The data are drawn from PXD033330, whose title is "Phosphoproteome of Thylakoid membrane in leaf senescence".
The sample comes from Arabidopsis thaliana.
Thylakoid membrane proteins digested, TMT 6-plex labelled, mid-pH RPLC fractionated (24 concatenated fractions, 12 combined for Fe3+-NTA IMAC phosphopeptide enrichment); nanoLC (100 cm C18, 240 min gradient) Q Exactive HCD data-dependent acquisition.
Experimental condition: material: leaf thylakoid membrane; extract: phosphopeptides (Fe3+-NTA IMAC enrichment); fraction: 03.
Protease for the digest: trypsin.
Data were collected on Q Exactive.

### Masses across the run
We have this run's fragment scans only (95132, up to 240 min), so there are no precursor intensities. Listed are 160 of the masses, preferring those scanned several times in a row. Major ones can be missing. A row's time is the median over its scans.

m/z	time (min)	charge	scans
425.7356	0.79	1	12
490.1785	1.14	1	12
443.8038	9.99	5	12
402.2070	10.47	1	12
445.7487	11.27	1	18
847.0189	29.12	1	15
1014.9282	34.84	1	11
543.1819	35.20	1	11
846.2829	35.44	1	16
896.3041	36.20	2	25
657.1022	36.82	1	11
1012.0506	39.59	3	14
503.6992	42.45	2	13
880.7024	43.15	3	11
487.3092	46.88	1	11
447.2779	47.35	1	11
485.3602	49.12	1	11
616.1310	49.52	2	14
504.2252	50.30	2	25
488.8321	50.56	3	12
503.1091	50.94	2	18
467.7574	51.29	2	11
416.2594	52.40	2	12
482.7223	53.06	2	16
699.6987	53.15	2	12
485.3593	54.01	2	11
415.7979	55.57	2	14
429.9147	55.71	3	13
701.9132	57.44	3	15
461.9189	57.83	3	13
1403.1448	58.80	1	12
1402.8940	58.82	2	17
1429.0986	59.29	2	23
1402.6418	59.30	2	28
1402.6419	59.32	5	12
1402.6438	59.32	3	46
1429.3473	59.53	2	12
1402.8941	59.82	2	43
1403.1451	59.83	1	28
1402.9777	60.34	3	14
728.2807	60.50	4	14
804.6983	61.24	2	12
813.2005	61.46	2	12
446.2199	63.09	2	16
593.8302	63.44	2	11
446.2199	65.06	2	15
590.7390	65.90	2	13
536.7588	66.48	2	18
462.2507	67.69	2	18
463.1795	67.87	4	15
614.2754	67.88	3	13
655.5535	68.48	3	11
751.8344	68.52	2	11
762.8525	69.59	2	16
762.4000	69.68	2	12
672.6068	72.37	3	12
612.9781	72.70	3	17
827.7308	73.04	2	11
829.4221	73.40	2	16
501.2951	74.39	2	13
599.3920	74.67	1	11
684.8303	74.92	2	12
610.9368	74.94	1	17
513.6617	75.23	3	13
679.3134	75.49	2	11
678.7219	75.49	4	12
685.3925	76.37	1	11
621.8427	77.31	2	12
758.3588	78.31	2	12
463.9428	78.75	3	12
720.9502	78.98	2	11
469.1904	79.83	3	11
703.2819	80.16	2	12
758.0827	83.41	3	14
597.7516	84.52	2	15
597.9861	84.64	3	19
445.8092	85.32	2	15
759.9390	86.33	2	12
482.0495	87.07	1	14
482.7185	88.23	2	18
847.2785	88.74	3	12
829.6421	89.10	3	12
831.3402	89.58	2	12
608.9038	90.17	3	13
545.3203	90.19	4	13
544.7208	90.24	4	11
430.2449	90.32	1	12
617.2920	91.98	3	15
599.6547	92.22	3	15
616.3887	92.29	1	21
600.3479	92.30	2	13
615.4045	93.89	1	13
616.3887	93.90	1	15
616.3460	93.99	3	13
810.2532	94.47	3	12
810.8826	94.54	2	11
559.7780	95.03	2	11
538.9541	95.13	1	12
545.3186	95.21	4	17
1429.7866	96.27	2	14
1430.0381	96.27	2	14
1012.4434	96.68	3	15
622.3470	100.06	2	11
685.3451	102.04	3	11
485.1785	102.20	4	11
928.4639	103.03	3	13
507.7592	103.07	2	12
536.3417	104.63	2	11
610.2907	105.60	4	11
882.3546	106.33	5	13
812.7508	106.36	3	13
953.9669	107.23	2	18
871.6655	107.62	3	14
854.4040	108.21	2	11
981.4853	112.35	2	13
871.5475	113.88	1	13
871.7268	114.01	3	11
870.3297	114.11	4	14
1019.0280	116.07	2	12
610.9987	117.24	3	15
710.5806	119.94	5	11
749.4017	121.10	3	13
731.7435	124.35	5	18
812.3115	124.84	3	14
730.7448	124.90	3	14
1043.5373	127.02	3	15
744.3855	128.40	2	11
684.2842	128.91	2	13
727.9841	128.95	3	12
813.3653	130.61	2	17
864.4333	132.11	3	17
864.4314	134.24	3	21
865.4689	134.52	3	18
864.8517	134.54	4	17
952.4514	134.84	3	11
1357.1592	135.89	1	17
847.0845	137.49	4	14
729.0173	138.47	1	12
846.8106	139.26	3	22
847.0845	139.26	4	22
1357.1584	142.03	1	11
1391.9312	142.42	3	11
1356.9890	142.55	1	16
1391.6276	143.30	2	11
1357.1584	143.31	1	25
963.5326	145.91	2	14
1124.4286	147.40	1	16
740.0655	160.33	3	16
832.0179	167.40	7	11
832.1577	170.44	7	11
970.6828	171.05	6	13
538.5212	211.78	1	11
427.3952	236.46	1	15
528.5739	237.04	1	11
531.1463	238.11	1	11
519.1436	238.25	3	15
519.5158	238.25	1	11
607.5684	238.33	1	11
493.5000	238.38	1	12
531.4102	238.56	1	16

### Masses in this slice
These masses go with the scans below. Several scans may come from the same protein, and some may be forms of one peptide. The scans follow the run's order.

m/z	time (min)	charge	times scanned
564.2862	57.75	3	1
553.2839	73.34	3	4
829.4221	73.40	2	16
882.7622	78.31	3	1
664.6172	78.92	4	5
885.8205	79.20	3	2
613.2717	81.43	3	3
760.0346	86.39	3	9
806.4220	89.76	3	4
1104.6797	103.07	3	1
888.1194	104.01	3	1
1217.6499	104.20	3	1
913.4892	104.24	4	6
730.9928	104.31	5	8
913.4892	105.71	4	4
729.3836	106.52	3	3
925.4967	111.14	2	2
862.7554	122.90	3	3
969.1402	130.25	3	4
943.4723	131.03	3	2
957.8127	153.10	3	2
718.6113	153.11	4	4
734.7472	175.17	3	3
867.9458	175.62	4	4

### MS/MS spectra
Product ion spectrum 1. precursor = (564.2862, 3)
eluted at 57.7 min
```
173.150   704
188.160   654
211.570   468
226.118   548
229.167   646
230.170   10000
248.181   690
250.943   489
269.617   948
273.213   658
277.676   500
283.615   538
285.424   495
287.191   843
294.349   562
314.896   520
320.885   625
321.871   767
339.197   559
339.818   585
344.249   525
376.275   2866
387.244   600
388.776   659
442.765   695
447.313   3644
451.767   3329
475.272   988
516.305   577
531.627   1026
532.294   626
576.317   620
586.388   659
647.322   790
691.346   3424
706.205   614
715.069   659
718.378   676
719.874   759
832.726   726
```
Fragment matches:
376.275	y1+
447.313	y2+
287.191	b1+
475.272	b3+
576.317	b4+
691.346	b5+
586.388	y3-NH3+
387.244	y5-H3PO4++
451.767	y6-H3PO4++
531.627	prec-H3PO4+++
230.170	tag ion
Matches:
1. [TMT6plex]-GSTTDES[Phospho]TRAK[TMT6plex], probability 0.75
2. [TMT6plex]-GSTTDEST[Phospho]RAK[TMT6plex], probability 0.25
Positional isomers that this scan does not fully resolve.

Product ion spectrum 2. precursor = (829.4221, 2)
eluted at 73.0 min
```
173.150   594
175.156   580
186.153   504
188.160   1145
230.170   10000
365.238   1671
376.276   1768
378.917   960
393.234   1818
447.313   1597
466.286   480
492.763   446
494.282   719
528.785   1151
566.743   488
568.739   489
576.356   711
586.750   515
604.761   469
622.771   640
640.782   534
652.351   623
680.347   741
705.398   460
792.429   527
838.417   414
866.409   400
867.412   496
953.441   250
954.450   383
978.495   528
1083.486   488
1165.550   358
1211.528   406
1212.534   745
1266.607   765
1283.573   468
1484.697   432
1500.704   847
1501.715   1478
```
Fragment matches:
376.276	y1+
447.313	y2+
576.356	y3+
705.398	y4+
792.429	y5+
978.495	y7+
393.234	b1+
494.282	b2+
680.347	b4+
866.409	b6+
953.441	b7+
1211.528	b9+
365.238	a1+
466.286	a2+
652.351	a4+
838.417	a6+
230.170	tag ion
Matches:
1. [TMT6plex]-YTGEGESEEAK[TMT6plex], probability 0.99

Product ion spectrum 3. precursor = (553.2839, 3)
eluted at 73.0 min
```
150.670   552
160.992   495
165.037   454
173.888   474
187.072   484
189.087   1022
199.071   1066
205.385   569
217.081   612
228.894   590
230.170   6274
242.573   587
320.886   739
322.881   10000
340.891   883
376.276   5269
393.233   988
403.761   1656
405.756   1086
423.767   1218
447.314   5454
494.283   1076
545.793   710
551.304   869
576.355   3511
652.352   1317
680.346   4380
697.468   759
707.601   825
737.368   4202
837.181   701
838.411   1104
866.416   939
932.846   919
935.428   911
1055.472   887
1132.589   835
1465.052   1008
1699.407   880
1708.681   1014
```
Same neutral mass as scan 2, at another charge and at about the same time. The peaks in common include that scan's b1+, b2+, b4+, b6+, y1+, y2+ and y3+.
Fragment matches:
376.276	y1+
447.314	y2+
576.355	y3+
393.233	b1+
494.283	b2+
551.304	b3+
680.346	b4+
737.368	b5+
866.416	b6+
935.428	b7-H2O+
652.352	a4+
838.411	a6+
187.072	int. GE
189.087	int. ES-CO
199.071	int. ES-H2O
217.081	int. ES
230.170	tag ion
Matches:
1. [TMT6plex]-YTGEGESEEAK[TMT6plex], probability 0.99

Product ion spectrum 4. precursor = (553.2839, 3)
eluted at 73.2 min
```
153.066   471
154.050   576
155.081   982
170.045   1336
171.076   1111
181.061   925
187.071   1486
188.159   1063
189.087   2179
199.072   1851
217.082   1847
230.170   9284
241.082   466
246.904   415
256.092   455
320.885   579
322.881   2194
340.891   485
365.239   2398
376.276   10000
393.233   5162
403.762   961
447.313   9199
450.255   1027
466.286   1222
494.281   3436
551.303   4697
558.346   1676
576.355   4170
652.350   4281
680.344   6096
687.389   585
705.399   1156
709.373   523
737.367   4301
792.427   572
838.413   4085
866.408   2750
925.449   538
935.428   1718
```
The same precursor as scan 3 and at about the same time. Shared peaks include scan 3's b2+, b3+, b4+, b5+, b6+, y1+, y2+ and y3+.
Fragment matches:
376.276	y1+
447.313	y2+
576.355	y3+
705.399	y4+
792.427	y5+
393.233	b1+
494.281	b2+
551.303	b3+
680.344	b4+
737.367	b5+
866.408	b6+
558.346	y3-H2O+
687.389	y4-H2O+
935.428	b7-H2O+
365.239	a1+
466.286	a2+
652.350	a4+
709.373	a5+
838.413	a6+
187.071	int. GE
189.087	int. ES-CO
199.072	int. ES-H2O
217.082	int. ES
230.170	tag ion
Matches:
1. [TMT6plex]-YTGEGESEEAK[TMT6plex], probability 0.99

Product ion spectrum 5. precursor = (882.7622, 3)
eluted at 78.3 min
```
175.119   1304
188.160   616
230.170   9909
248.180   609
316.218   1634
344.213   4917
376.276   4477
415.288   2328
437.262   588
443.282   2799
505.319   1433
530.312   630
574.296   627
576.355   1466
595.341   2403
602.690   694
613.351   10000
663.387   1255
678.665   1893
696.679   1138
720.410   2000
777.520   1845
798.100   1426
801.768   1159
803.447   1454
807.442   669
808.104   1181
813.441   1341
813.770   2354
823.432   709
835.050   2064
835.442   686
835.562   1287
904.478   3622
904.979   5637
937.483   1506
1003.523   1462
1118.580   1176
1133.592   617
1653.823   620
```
Fragment matches:
376.276	y1+
505.319	y2+
576.355	y3+
663.387	y4+
720.410	y5+
344.213	b1+
443.282	b2+
530.312	b3+
803.447	y6-CH4SO+
1003.523	y8-CH4SO+
613.351	b4-H3PO4+
316.218	a1+
415.288	a2+
230.170	tag ion
Matches:
1. [TMT6plex]-NVST[Phospho]PPRNM[Oxidation]ASVAEM[Oxidation]GSAEK[TMT6plex], probability 0.90
2. [TMT6plex]-NVSTPPRNM[Oxidation]AS[Phospho]VAEM[Oxidation]GSAEK[TMT6plex], probability 0.05
Positional isomers that this scan does not fully resolve.

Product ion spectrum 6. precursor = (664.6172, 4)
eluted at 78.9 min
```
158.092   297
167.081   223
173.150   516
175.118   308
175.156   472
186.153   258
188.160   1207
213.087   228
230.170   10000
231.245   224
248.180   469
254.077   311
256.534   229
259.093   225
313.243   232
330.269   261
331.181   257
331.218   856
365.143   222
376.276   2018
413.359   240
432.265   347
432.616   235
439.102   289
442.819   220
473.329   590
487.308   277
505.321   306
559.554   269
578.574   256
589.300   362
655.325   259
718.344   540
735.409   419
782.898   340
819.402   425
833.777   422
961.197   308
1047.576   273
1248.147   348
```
Fragment matches:
376.276	y1+
505.321	y2+
735.409	y4+
331.218	b1+
589.300	b3+
718.344	b4+
819.402	b5+
487.308	y2-H2O+
432.265	a2+
230.170	tag ion
Matches:
1. [TMT6plex]-TEEETK[TMT6plex]EEEK[TMT6plex]TEEK[TMT6plex], probability 0.99

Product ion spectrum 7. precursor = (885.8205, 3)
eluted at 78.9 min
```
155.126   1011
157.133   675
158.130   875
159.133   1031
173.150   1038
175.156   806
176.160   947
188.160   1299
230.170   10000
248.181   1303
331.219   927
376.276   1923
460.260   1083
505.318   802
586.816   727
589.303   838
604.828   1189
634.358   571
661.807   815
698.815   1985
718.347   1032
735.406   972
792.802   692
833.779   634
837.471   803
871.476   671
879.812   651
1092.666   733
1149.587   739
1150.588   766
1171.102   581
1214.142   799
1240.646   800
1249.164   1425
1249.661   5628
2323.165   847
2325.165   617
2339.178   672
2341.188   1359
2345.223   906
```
Same neutral mass as scan 6, in a different charge state and at about the same time. Recurring here: scan 6's b1+, b3+, b4+, y1+, y2+ and y4+.
Fragment matches:
376.276	y1+
505.318	y2+
634.358	y3+
735.406	y4+
1092.666	y5+
331.219	b1+
460.260	b2+
589.303	b3+
718.347	b4+
879.812	prec-H2O+++
230.170	tag ion
Matches:
1. [TMT6plex]-TEEETK[TMT6plex]EEEK[TMT6plex]TEEK[TMT6plex], probability 0.99

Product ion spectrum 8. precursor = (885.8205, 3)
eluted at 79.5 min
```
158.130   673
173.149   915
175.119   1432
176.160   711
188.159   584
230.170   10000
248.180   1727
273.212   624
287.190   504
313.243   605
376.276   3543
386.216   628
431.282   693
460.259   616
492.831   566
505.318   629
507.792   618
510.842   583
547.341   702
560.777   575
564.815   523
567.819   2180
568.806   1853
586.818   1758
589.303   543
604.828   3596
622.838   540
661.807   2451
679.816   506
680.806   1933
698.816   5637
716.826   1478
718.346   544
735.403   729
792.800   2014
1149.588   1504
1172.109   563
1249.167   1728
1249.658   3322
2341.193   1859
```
The same precursor as scan 7. Shared peaks include that scan's b2+, b3+, b4+, y1+, y2+ and y4+.
Fragment matches:
376.276	y1+
505.318	y2+
735.403	y4+
460.259	b2+
589.303	b3+
718.346	b4+
230.170	tag ion
Matches:
1. [TMT6plex]-TEEETK[TMT6plex]EEEK[TMT6plex]TEEK[TMT6plex], probability 0.90

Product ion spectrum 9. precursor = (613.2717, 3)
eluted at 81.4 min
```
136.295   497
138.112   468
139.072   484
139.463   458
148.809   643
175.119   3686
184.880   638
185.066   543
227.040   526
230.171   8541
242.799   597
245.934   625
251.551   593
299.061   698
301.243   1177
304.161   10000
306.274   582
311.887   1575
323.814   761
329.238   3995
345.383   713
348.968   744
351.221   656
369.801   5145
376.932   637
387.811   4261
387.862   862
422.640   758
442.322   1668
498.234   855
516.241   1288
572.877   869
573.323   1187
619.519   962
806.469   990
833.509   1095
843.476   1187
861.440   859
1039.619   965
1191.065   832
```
Fragment matches: none
Matches: unknown

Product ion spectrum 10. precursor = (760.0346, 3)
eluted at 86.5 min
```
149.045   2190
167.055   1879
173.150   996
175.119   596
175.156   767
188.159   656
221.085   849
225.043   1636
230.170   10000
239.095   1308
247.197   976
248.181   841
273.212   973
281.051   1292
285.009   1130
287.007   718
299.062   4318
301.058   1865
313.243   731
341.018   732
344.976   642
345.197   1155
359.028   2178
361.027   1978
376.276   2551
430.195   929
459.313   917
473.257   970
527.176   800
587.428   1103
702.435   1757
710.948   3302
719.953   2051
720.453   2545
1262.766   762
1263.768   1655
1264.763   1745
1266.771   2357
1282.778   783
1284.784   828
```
Fragment matches:
376.276	y1+
702.435	y4+
230.170	tag ion
Matches:
1. [TMT6plex]-SGES[Phospho]PSGLM[Oxidation]NQYPTQK[TMT6plex], probability 0.40
2. [TMT6plex]-SGESPSGLM[Oxidation]NQY[Phospho]PTQK[TMT6plex], probability 0.10
3. [TMT6plex]-DS[Phospho]TVVSERSFGMNERVR, probability 0.10
4. other, probability 0.40

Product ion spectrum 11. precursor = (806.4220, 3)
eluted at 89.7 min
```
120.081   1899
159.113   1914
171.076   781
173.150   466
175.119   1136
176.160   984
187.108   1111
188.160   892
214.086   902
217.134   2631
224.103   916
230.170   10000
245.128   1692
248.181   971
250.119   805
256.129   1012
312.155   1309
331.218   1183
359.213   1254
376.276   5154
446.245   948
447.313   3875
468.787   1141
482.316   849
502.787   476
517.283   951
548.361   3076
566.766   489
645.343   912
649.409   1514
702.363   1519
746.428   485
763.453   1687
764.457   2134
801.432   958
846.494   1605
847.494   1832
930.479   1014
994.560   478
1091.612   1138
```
Fragment matches:
376.276	y1+
482.316	y4++
359.213	b1+
446.245	b2+
517.283	b3+
702.363	b5+
801.432	b6+
930.479	b7+
331.218	a1+
230.170	tag ion
Matches:
1. [TMT6plex]-ESAGQVELES[Phospho]DK[TMT6plex]ETK[TMT6plex], probability 0.95

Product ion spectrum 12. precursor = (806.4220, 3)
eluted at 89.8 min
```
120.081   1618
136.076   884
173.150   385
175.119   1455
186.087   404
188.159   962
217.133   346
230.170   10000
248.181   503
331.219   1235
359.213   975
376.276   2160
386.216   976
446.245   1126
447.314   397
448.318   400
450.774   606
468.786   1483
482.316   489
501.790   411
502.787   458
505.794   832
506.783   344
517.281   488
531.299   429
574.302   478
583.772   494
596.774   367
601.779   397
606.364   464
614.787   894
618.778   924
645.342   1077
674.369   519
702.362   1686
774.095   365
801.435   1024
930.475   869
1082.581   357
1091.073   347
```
Same precursor as scan 11 and at about the same time. Recurring here: that scan's b1+, b2+, b3+, b5+, b6+, b7+, y1+ and y4++.
Fragment matches:
376.276	y1+
606.364	y3+
482.316	y4++
359.213	b1+
446.245	b2+
517.281	b3+
574.302	b4+
702.362	b5+
801.435	b6+
930.475	b7+
331.219	a1+
674.369	a5+
230.170	tag ion
Matches:
1. [TMT6plex]-ESAGQVELES[Phospho]DK[TMT6plex]ETK[TMT6plex], probability 0.98

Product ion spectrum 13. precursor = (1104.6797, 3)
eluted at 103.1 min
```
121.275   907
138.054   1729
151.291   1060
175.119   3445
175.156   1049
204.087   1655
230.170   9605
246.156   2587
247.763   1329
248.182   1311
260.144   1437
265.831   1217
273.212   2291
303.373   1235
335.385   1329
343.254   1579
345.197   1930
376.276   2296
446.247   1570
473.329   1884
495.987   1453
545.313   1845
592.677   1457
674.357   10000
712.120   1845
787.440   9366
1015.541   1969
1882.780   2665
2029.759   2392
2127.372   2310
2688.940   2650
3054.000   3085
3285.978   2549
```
Fragment matches: none
Matches: none found

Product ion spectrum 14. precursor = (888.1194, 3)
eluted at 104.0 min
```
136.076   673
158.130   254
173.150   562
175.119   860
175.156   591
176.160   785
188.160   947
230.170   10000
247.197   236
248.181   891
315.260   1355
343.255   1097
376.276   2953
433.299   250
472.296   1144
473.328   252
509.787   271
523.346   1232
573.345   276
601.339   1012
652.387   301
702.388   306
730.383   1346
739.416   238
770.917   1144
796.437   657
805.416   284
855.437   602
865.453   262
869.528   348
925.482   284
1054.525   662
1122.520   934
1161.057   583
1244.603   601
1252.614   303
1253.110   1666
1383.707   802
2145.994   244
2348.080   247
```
Fragment matches:
376.276	y1+
523.346	y2+
652.387	y3+
739.416	y4+
796.437	y5+
925.482	y6+
1054.525	y7+
770.917	y9++
343.255	b1+
472.296	b2+
601.339	b3+
730.383	b4+
1122.520	b8+
315.260	a1+
573.345	a3+
702.388	a4+
136.076	imm Y
230.170	tag ion
Matches:
1. [TMT6plex]-IEEEYGGDK[TMT6plex]EEEGSEFK[TMT6plex], probability 0.99

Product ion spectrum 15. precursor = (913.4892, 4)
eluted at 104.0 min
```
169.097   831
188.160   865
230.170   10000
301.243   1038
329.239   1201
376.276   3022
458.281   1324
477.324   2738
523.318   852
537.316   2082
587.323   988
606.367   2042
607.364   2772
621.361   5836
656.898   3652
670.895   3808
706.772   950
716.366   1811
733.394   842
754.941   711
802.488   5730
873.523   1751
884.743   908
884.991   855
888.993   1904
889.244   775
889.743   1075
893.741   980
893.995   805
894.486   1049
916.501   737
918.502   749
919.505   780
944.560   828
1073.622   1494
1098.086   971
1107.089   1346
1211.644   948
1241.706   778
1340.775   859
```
Fragment matches:
376.276	y1+
477.324	y2+
606.367	y3+
802.488	y5+
873.523	y6+
944.560	y7+
329.239	b1+
458.281	b2+
587.323	b3+
716.366	b4+
1073.622	b5+
537.316	b5++
1241.706	b7+
621.361	b7++
1340.775	b8+
670.895	b8++
754.941	b10++
919.505	b13++
1107.089	y17-H3PO4++
301.243	a1+
888.993	prec-H3PO4++++
169.097	int. PA
230.170	tag ion
889.244	prec-H3PO4++++ isotope
Matches:
1. [TMT6plex]-VEEEK[TMT6plex]PAVPAAEEEK[TMT6plex]SS[Phospho]EAAPVETK[TMT6plex], probability 0.50
2. [TMT6plex]-VEEEK[TMT6plex]PAVPAAEEEK[TMT6plex]S[Phospho]SEAAPVETK[TMT6plex], probability 0.45
Positional isomers that this scan does not fully resolve.

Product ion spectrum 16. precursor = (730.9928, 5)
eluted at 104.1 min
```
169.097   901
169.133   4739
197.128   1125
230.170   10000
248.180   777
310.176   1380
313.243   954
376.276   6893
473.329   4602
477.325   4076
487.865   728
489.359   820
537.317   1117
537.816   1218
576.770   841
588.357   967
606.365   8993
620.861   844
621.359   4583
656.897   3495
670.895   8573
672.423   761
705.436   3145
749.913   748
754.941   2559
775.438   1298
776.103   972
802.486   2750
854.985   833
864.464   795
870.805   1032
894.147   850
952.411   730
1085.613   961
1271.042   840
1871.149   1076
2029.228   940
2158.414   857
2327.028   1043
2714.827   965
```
Fragment matches:
376.276	y1+
477.325	y2+
606.365	y3+
705.436	y4+
802.486	y5+
537.317	b5++
621.359	b7++
670.895	b8++
754.941	b10++
854.985	b12++
775.438	b15+++
588.357	y3-H2O+
169.097	int. PA
169.133	int. VP-CO
197.128	int. VP
230.170	tag ion
537.816	b5++ isotope
Matches:
1. [TMT6plex]-VEEEK[TMT6plex]PAVPAAEEEK[TMT6plex]SS[Phospho]EAAPVETK[TMT6plex], probability 0.50
2. [TMT6plex]-VEEEK[TMT6plex]PAVPAAEEEK[TMT6plex]S[Phospho]SEAAPVETK[TMT6plex], probability 0.40
Positional isomers that this scan does not fully resolve.

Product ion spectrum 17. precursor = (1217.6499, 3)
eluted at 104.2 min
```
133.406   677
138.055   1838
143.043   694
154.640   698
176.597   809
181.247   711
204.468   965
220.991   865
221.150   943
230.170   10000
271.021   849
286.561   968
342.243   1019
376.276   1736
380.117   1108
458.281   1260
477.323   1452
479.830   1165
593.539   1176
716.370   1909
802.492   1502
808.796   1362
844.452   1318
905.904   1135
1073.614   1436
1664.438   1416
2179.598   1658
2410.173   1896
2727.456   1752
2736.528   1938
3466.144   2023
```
Fragment matches:
376.276	y1+
477.323	y2+
802.492	y5+
2410.173	y18+
458.281	b2+
716.370	b4+
1073.614	b5+
230.170	tag ion
Matches:
1. [TMT6plex]-VEEEK[TMT6plex]PAVPAAEEEK[TMT6plex]SS[Phospho]EAAPVETK[TMT6plex], probability 0.55
2. [TMT6plex]-VEEEK[TMT6plex]PAVPAAEEEK[TMT6plex]S[Phospho]SEAAPVETK[TMT6plex], probability 0.35
Positional isomers that this scan does not fully resolve.

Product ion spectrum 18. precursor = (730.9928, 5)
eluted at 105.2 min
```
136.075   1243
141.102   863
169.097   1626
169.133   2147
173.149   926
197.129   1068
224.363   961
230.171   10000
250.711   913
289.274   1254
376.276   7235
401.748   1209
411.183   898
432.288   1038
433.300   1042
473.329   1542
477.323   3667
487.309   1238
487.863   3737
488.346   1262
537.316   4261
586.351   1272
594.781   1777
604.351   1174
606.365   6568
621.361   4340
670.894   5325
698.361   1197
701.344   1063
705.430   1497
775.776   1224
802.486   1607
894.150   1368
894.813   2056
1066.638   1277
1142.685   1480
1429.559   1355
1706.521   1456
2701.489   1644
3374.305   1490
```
Fragment matches:
376.276	y1+
477.323	y2+
606.365	y3+
705.430	y4+
802.486	y5+
401.748	y5++
537.316	b5++
621.361	b7++
670.894	b8++
698.361	b4-H2O+
141.102	int. PA-CO
169.097	int. PA
169.133	int. VP-CO
197.129	int. VP
487.309	int. EK[TMT6plex]
230.171	tag ion
Matches:
1. [TMT6plex]-VEEEK[TMT6plex]PAVPAAEEEK[TMT6plex]SS[Phospho]EAAPVETK[TMT6plex], probability 0.50
2. [TMT6plex]-VEEEK[TMT6plex]PAVPAAEEEK[TMT6plex]S[Phospho]SEAAPVETK[TMT6plex], probability 0.40
Positional isomers that this scan does not fully resolve.

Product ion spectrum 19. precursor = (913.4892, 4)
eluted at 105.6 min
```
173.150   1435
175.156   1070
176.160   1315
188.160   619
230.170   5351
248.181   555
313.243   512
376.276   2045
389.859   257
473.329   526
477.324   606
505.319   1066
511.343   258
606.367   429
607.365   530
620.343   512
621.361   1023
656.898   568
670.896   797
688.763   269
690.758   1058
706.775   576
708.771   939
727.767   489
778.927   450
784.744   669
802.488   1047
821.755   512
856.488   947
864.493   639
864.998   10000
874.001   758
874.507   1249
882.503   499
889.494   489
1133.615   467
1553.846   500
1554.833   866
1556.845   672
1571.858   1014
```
Fragment matches:
376.276	y1+
477.324	y2+
606.367	y3+
802.488	y5+
621.361	b7++
670.896	b8++
230.170	tag ion
Matches:
1. [TMT6plex]-VEEEK[TMT6plex]PAVPAAEEEK[TMT6plex]SS[Phospho]EAAPVETK[TMT6plex], probability 0.45
2. [TMT6plex]-VEEEK[TMT6plex]PAVPAAEEEK[TMT6plex]S[Phospho]SEAAPVETK[TMT6plex], probability 0.40
Positional isomers that this scan does not fully resolve.

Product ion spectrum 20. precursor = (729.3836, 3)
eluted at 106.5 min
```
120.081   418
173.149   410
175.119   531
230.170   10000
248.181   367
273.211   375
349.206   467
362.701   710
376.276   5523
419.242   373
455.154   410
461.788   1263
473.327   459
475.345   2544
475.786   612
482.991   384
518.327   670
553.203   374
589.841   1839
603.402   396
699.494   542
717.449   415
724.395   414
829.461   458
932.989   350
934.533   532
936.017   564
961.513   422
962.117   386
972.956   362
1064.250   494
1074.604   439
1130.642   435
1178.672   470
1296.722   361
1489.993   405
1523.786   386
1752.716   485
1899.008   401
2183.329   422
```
Fragment matches:
376.276	y1+
475.345	y2+
603.402	y3+
717.449	y4+
961.513	y6+
1074.604	y7+
829.461	y5-NH3+
349.206	a1+
230.170	tag ion
Matches:
1. [TMT6plex]-M[Oxidation]S[Phospho]RGELIIDENQVK[TMT6plex], probability 0.90

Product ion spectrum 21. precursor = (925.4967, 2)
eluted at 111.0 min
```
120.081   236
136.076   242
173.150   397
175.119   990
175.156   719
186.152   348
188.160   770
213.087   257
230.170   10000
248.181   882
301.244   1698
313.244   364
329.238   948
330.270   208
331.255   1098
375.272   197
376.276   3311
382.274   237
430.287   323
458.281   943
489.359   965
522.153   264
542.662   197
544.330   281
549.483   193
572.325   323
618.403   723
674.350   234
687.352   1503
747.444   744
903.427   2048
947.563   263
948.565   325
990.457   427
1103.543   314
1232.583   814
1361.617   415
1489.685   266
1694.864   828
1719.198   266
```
Fragment matches:
376.276	y1+
489.359	y2+
618.403	y3+
747.444	y4+
947.563	y6+
329.238	b1+
458.281	b2+
572.325	b3+
687.352	b4+
903.427	b6+
990.457	b7+
1103.543	b8+
1232.583	b9+
1361.617	b10+
301.244	a1+
430.287	a2+
544.330	a3+
230.170	tag ion
Matches:
1. [TMT6plex]-VENDTDSLEELK[TMT6plex], probability 0.99

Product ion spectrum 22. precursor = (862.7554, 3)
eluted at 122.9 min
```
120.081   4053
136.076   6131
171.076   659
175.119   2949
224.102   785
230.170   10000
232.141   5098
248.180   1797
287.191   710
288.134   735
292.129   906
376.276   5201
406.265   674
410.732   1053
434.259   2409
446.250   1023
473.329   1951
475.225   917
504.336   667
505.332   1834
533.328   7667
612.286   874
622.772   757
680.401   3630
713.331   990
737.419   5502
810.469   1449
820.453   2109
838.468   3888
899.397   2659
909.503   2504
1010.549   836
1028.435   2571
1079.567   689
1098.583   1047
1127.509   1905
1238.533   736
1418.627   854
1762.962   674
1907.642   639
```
Fragment matches:
175.119	y1+
232.141	y2+
475.225	y4+
612.286	y5+
713.331	y6+
899.397	y8+
1028.435	y9+
1127.509	y10+
1418.627	y12+
287.191	b1+
434.259	b2+
533.328	b3+
680.401	b4+
737.419	b5+
838.468	b6+
909.503	b7+
1010.549	b8+
1238.533	y11-NH3+
820.453	b6-H2O+
1079.567	b9-H2O+
406.265	a2+
505.332	a3+
810.469	a6+
292.129	int. YQ
120.081	imm F
136.076	imm Y
230.170	tag ion
Matches:
1. [TMT6plex]-GFVFGTATSAYQVEGETHQDGR, probability 0.99

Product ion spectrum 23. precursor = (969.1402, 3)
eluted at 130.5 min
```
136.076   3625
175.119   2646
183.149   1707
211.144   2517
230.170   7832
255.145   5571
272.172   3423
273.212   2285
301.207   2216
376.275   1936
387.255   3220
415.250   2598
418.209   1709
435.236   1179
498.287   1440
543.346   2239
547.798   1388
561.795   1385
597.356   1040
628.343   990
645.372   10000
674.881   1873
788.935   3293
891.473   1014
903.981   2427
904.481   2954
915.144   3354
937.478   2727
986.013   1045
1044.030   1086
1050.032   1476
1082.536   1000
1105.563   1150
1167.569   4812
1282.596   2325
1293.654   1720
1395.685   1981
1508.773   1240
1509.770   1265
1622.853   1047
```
Fragment matches:
175.119	y1+
272.172	y2+
435.236	y3+
645.372	y5+
937.478	y7+
1167.569	y9+
1282.596	y10+
1395.685	y11+
1508.773	y12+
301.207	b1+
415.250	b2+
255.145	y2-NH3+
418.209	y3-NH3+
628.343	y5-NH3+
498.287	b3-CH4SO+
597.356	b4-CH4SO+
273.212	a1+
387.255	a2+
183.149	int. PL-CO
211.144	int. PL
136.076	imm Y
230.170	tag ion
1509.770	y12+ isotope
Matches:
1. [TMT6plex]-ANM[Oxidation]VNS[Phospho]RGELLIDTEYEPLYPR, probability 0.99

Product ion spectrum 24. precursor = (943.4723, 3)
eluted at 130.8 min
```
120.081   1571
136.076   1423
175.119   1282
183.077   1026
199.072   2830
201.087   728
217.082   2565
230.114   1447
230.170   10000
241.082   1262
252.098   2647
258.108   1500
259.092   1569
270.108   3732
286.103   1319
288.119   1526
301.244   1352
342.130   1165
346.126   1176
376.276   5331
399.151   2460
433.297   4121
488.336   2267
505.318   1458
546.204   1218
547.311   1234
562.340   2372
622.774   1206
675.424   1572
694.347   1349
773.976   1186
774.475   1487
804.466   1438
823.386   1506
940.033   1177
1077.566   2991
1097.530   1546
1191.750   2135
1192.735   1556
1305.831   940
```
Fragment matches:
376.276	y1+
433.297	y2+
562.340	y3+
675.424	y4+
804.466	y5+
1077.566	y8+
547.311	b3+
694.347	b4+
823.386	b5+
301.244	a1+
258.108	int. ADA
270.108	int. SEA-H2O
288.119	int. SEA
346.126	int. ESE
230.170	tag ion
Matches:
1. [TMT6plex]-VM[Oxidation]AM[Oxidation]ESEADALTQIGTDELEGK[TMT6plex], probability 0.90

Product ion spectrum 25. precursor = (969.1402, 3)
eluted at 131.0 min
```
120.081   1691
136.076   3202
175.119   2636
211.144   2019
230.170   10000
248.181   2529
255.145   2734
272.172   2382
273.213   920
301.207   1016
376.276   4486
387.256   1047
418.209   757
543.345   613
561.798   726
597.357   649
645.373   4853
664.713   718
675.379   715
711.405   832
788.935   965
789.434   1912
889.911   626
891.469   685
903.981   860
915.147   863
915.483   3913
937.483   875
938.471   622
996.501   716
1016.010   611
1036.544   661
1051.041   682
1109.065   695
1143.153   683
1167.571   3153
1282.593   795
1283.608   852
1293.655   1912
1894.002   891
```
The same precursor as scan 23. Shared peaks include scan 23's b1+, y1+, y2+, y5+, y7+, y9+ and y10+.
Fragment matches:
175.119	y1+
272.172	y2+
645.373	y5+
937.483	y7+
1167.571	y9+
1282.593	y10+
301.207	b1+
255.145	y2-NH3+
418.209	y3-NH3+
597.357	b4-CH4SO+
273.213	a1+
387.256	a2+
136.076	imm Y
230.170	tag ion
Matches:
1. [TMT6plex]-ANM[Oxidation]VNS[Phospho]RGELLIDTEYEPLYPR, probability 0.90

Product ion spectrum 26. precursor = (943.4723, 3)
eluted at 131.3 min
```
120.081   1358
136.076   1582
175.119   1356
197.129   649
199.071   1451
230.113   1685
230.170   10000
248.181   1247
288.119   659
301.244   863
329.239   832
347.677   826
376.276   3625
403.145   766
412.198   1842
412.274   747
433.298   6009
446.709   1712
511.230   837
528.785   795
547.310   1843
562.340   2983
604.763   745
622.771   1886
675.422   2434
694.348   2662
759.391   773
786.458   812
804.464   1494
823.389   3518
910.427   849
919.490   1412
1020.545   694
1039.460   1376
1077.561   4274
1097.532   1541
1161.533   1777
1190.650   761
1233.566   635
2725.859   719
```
The same precursor as scan 24. Shared peaks include that scan's b4+, b5+, y1+, y2+, y3+, y4+, y5+ and y8+.
Fragment matches:
376.276	y1+
433.298	y2+
562.340	y3+
675.422	y4+
804.464	y5+
919.490	y6+
1020.545	y7+
1077.561	y8+
1190.650	y9+
329.239	b1+
547.310	b3+
694.348	b4+
823.389	b5+
910.427	b6+
1039.460	b7+
786.458	y5-H2O+
412.274	b2-CH4SO+
759.391	b5-CH4SO+
1161.533	b9-CH4SO+
301.244	a1+
230.113	int. TQ
288.119	int. SEA
403.145	int. SEAD
230.170	tag ion
Matches:
1. [TMT6plex]-VM[Oxidation]AM[Oxidation]ESEADALTQIGTDELEGK[TMT6plex], probability 0.99

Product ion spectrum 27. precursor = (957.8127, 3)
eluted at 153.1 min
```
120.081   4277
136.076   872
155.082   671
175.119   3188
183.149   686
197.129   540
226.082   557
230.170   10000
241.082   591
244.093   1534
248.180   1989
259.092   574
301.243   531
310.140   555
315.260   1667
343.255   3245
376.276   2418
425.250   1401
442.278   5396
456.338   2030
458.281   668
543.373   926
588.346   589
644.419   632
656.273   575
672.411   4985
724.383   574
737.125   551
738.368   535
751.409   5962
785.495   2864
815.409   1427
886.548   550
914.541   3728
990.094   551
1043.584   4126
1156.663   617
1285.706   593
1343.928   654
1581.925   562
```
Fragment matches:
175.119	y1+
442.278	y4+
815.409	y7+
343.255	b1+
456.338	b2+
543.373	b3+
672.411	b4+
785.495	b5+
914.541	b6+
1043.584	b7+
1156.663	b8+
1285.706	b9+
425.250	y4-NH3+
751.409	y7-CH4SO+
315.260	a1+
644.419	a4+
886.548	a6+
155.082	int. PG
197.129	int. VP
226.082	int. EN-H2O
241.082	int. EE-H2O
244.093	int. EN
259.092	int. EE
230.170	tag ion
Matches:
1. [TMT6plex]-LISELEELEGENEENVPM[Oxidation]EPGIR, probability 0.99

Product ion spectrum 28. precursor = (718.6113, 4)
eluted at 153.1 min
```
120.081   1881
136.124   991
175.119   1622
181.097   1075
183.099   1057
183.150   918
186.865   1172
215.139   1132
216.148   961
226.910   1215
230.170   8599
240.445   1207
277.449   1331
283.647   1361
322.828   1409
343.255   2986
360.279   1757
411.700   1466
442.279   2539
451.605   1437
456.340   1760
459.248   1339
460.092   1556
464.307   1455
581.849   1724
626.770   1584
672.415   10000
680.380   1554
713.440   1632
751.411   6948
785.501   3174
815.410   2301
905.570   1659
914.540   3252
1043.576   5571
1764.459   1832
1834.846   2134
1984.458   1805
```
Same neutral mass as scan 27, at another charge and at about the same time. Shared peaks include that scan's b2+, b4+, b5+, b6+, b7+, y1+, y4+ and y7+.
Fragment matches:
175.119	y1+
442.279	y4+
815.410	y7+
343.255	b1+
456.340	b2+
672.415	b4+
785.501	b5+
914.540	b6+
1043.576	b7+
751.411	y7-CH4SO+
230.170	tag ion
Matches:
1. [TMT6plex]-LISELEELEGENEENVPM[Oxidation]EPGIR, probability 0.90

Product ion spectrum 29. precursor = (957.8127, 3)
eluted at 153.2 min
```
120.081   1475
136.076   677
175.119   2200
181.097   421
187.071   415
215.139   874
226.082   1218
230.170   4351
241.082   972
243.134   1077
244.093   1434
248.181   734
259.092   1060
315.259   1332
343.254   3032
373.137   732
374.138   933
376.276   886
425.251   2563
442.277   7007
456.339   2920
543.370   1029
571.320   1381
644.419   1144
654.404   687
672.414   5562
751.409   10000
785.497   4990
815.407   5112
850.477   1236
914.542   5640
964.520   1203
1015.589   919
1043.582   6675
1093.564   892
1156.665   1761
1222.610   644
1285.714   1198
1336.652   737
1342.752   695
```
The same precursor as scan 27 and at about the same time. Shared peaks include scan 27's b5+, b6+, b7+, b8+, b9+, y1+, y4+ and y7+.
Fragment matches:
175.119	y1+
442.277	y4+
571.320	y5+
815.407	y7+
343.254	b1+
456.339	b2+
543.370	b3+
672.414	b4+
785.497	b5+
914.542	b6+
1043.582	b7+
1156.665	b8+
1285.714	b9+
425.251	y4-NH3+
751.409	y7-CH4SO+
850.477	y8-CH4SO+
964.520	y9-CH4SO+
1093.564	y10-CH4SO+
1222.610	y11-CH4SO+
1336.652	y12-CH4SO+
654.404	b4-H2O+
315.259	a1+
644.419	a4+
1015.589	a7+
187.071	int. EG
215.139	int. EL-CO
226.082	int. EN-H2O
241.082	int. EE-H2O
243.134	int. EL
244.093	int. EN
259.092	int. EE
373.137	int. ENE
374.138	int. PM[Oxidation]E
230.170	tag ion
Matches:
1. [TMT6plex]-LISELEELEGENEENVPM[Oxidation]EPGIR, probability 0.99

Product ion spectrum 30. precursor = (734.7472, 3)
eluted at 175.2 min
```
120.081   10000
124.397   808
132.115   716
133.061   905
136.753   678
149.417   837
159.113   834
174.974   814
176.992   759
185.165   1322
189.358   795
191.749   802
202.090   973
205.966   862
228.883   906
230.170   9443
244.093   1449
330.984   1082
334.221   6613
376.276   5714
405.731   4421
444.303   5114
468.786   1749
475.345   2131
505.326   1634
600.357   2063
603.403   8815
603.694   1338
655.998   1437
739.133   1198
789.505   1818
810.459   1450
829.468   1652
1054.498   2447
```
Fragment matches:
376.276	y1+
475.345	y2+
603.403	y4+
789.505	y6+
444.303	b2+
1054.498	b7+
600.357	b4-H3PO4+
244.093	int. DQ
120.081	imm F
230.170	tag ion
Matches:
1. [TMT6plex]-TLSS[Phospho]LDQFLVSVGAVK[TMT6plex], probability 0.60
2. [TMT6plex]-TLS[Phospho]SLDQFLVSVGAVK[TMT6plex], probability 0.25
Positional isomers that this scan does not fully resolve.

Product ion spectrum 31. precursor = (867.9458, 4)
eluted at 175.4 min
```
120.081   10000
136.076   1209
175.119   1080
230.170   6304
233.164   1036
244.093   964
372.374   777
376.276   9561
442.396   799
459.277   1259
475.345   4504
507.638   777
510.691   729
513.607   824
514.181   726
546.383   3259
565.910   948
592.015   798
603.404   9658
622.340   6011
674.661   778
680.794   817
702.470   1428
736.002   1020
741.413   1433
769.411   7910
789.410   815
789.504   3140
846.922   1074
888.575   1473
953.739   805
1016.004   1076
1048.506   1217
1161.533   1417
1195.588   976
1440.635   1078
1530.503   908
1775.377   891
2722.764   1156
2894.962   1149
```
Fragment matches:
376.276	y1+
475.345	y2+
546.383	y3+
603.404	y4+
702.470	y5+
789.504	y6+
888.575	y7+
459.277	b3+
622.340	b4+
769.411	b5+
846.922	b13-H3PO4++
741.413	a5+
244.093	int. DQ
120.081	imm F
136.076	imm Y
230.170	tag ion
Matches:
1. [TMT6plex]-AASYFPPDDM[Oxidation]RT[Phospho]LSSLDQFLVSVGAVK[TMT6plex], probability 0.60
2. [TMT6plex]-AASYFPPDDM[Oxidation]RTLS[Phospho]SLDQFLVSVGAVK[TMT6plex], probability 0.15
3. [TMT6plex]-AASYFPPDDM[Oxidation]RTLSS[Phospho]LDQFLVSVGAVK[TMT6plex], probability 0.15
Positional isomers that this scan does not fully resolve.

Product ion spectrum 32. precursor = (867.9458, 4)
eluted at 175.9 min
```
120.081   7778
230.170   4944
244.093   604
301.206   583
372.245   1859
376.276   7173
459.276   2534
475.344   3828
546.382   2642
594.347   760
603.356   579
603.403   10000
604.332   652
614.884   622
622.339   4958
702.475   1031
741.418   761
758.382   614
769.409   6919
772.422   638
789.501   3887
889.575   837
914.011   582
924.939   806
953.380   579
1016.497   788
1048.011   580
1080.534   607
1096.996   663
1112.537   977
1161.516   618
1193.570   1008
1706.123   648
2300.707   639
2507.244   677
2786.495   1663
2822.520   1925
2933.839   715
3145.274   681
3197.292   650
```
Fragment matches:
376.276	y1+
475.344	y2+
546.382	y3+
603.403	y4+
702.475	y5+
789.501	y6+
301.206	b1+
372.245	b2+
459.276	b3+
622.339	b4+
769.409	b5+
1193.570	b9+
1096.996	b17++
604.332	b4-H2O+
1048.011	b17-H3PO4++
594.347	a4+
741.418	a5+
244.093	int. DQ
120.081	imm F
230.170	tag ion
Matches:
1. [TMT6plex]-AASYFPPDDM[Oxidation]RTLS[Phospho]SLDQFLVSVGAVK[TMT6plex], probability 0.35
2. [TMT6plex]-AASYFPPDDM[Oxidation]RTLSS[Phospho]LDQFLVSVGAVK[TMT6plex], probability 0.35
3. [TMT6plex]-AASYFPPDDM[Oxidation]RT[Phospho]LSSLDQFLVSVGAVK[TMT6plex], probability 0.25
Positional isomers that this scan does not fully resolve.

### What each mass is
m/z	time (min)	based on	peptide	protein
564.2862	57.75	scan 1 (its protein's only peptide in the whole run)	[TMT6plex]-GSTTDES[Phospho]TRAK[TMT6plex] (site uncertain)	PLC1 (rests on one peptide)
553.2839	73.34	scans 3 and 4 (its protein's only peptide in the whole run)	[TMT6plex]-YTGEGESEEAK[TMT6plex]	FBA1 (or a close relative) (rests on one peptide)
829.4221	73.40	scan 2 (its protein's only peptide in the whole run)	[TMT6plex]-YTGEGESEEAK[TMT6plex]	FBA1 (or a close relative) (rests on one peptide)
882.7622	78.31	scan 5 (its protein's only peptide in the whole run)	[TMT6plex]-NVST[Phospho]PPRNM[Oxidation]ASVAEM[Oxidation]GSAEK[TMT6plex] (site uncertain)	GTE7 (rests on one peptide)
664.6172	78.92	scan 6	[TMT6plex]-TEEETK[TMT6plex]EEEK[TMT6plex]TEEK[TMT6plex]	PATL1
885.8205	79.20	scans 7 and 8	[TMT6plex]-TEEETK[TMT6plex]EEEK[TMT6plex]TEEK[TMT6plex]	PATL1
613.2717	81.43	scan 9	unknown	-
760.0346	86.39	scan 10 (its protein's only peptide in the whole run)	[TMT6plex]-SGES[Phospho]PSGLM[Oxidation]NQYPTQK[TMT6plex] (only a guess)	ATG13A, if the peptide is right (rests on one peptide)
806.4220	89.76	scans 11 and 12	[TMT6plex]-ESAGQVELES[Phospho]DK[TMT6plex]ETK[TMT6plex]	TIC214
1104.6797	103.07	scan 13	unknown	-
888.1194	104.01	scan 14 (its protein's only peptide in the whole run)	[TMT6plex]-IEEEYGGDK[TMT6plex]EEEGSEFK[TMT6plex]	PAO (rests on one peptide)
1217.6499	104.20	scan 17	[TMT6plex]-VEEEK[TMT6plex]PAVPAAEEEK[TMT6plex]SS[Phospho]EAAPVETK[TMT6plex] (site uncertain)	PATL1
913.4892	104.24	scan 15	[TMT6plex]-VEEEK[TMT6plex]PAVPAAEEEK[TMT6plex]SS[Phospho]EAAPVETK[TMT6plex] (site uncertain)	PATL1
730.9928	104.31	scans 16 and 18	[TMT6plex]-VEEEK[TMT6plex]PAVPAAEEEK[TMT6plex]SS[Phospho]EAAPVETK[TMT6plex] (site uncertain)	PATL1
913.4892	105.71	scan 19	[TMT6plex]-VEEEK[TMT6plex]PAVPAAEEEK[TMT6plex]SS[Phospho]EAAPVETK[TMT6plex] (site uncertain)	PATL1
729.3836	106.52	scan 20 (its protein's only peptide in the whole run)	[TMT6plex]-M[Oxidation]S[Phospho]RGELIIDENQVK[TMT6plex]	PEX5 (rests on one peptide)
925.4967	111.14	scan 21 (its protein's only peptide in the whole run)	[TMT6plex]-VENDTDSLEELK[TMT6plex]	KEA1 (rests on one peptide)
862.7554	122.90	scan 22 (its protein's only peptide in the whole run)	[TMT6plex]-GFVFGTATSAYQVEGETHQDGR	BGLU44 (rests on one peptide)
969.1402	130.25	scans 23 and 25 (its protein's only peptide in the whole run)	[TMT6plex]-ANM[Oxidation]VNS[Phospho]RGELLIDTEYEPLYPR	At2g36630 (rests on one peptide)
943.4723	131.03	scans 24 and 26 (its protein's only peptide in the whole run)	[TMT6plex]-VM[Oxidation]AM[Oxidation]ESEADALTQIGTDELEGK[TMT6plex]	VIPP1 (rests on one peptide)
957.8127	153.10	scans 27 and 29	[TMT6plex]-LISELEELEGENEENVPM[Oxidation]EPGIR	TIC214
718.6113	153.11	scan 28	[TMT6plex]-LISELEELEGENEENVPM[Oxidation]EPGIR	TIC214
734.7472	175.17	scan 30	[TMT6plex]-TLSS[Phospho]LDQFLVSVGAVK[TMT6plex] (site uncertain)	hypothetical protein (A0A7G2EEM9)
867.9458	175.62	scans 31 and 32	[TMT6plex]-AASYFPPDDM[Oxidation]RT[Phospho]LSSLDQFLVSVGAVK[TMT6plex] (site uncertain)	hypothetical protein (A0A7G2EEM9)

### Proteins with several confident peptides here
- Scans 6, 7, 8, 15, 16, 17, 18 and 19: 2 peptides of Patellin-1 (PATL1, Q56WK6). These scans cover residues 130-143 and 153-177 of its 573 residues.
- Scans 11, 12, 27, 28 and 29: 2 peptides of Protein TIC 214 (TIC214, P56785). These scans cover residues 611-633 and 1483-1497 of its 1786 residues.
- Scans 30, 31 and 32: 2 peptides of hypothetical protein (AT9943_LOCUS9770, A0A7G2EEM9). These scans cover residues 420-446 of its 515 residues.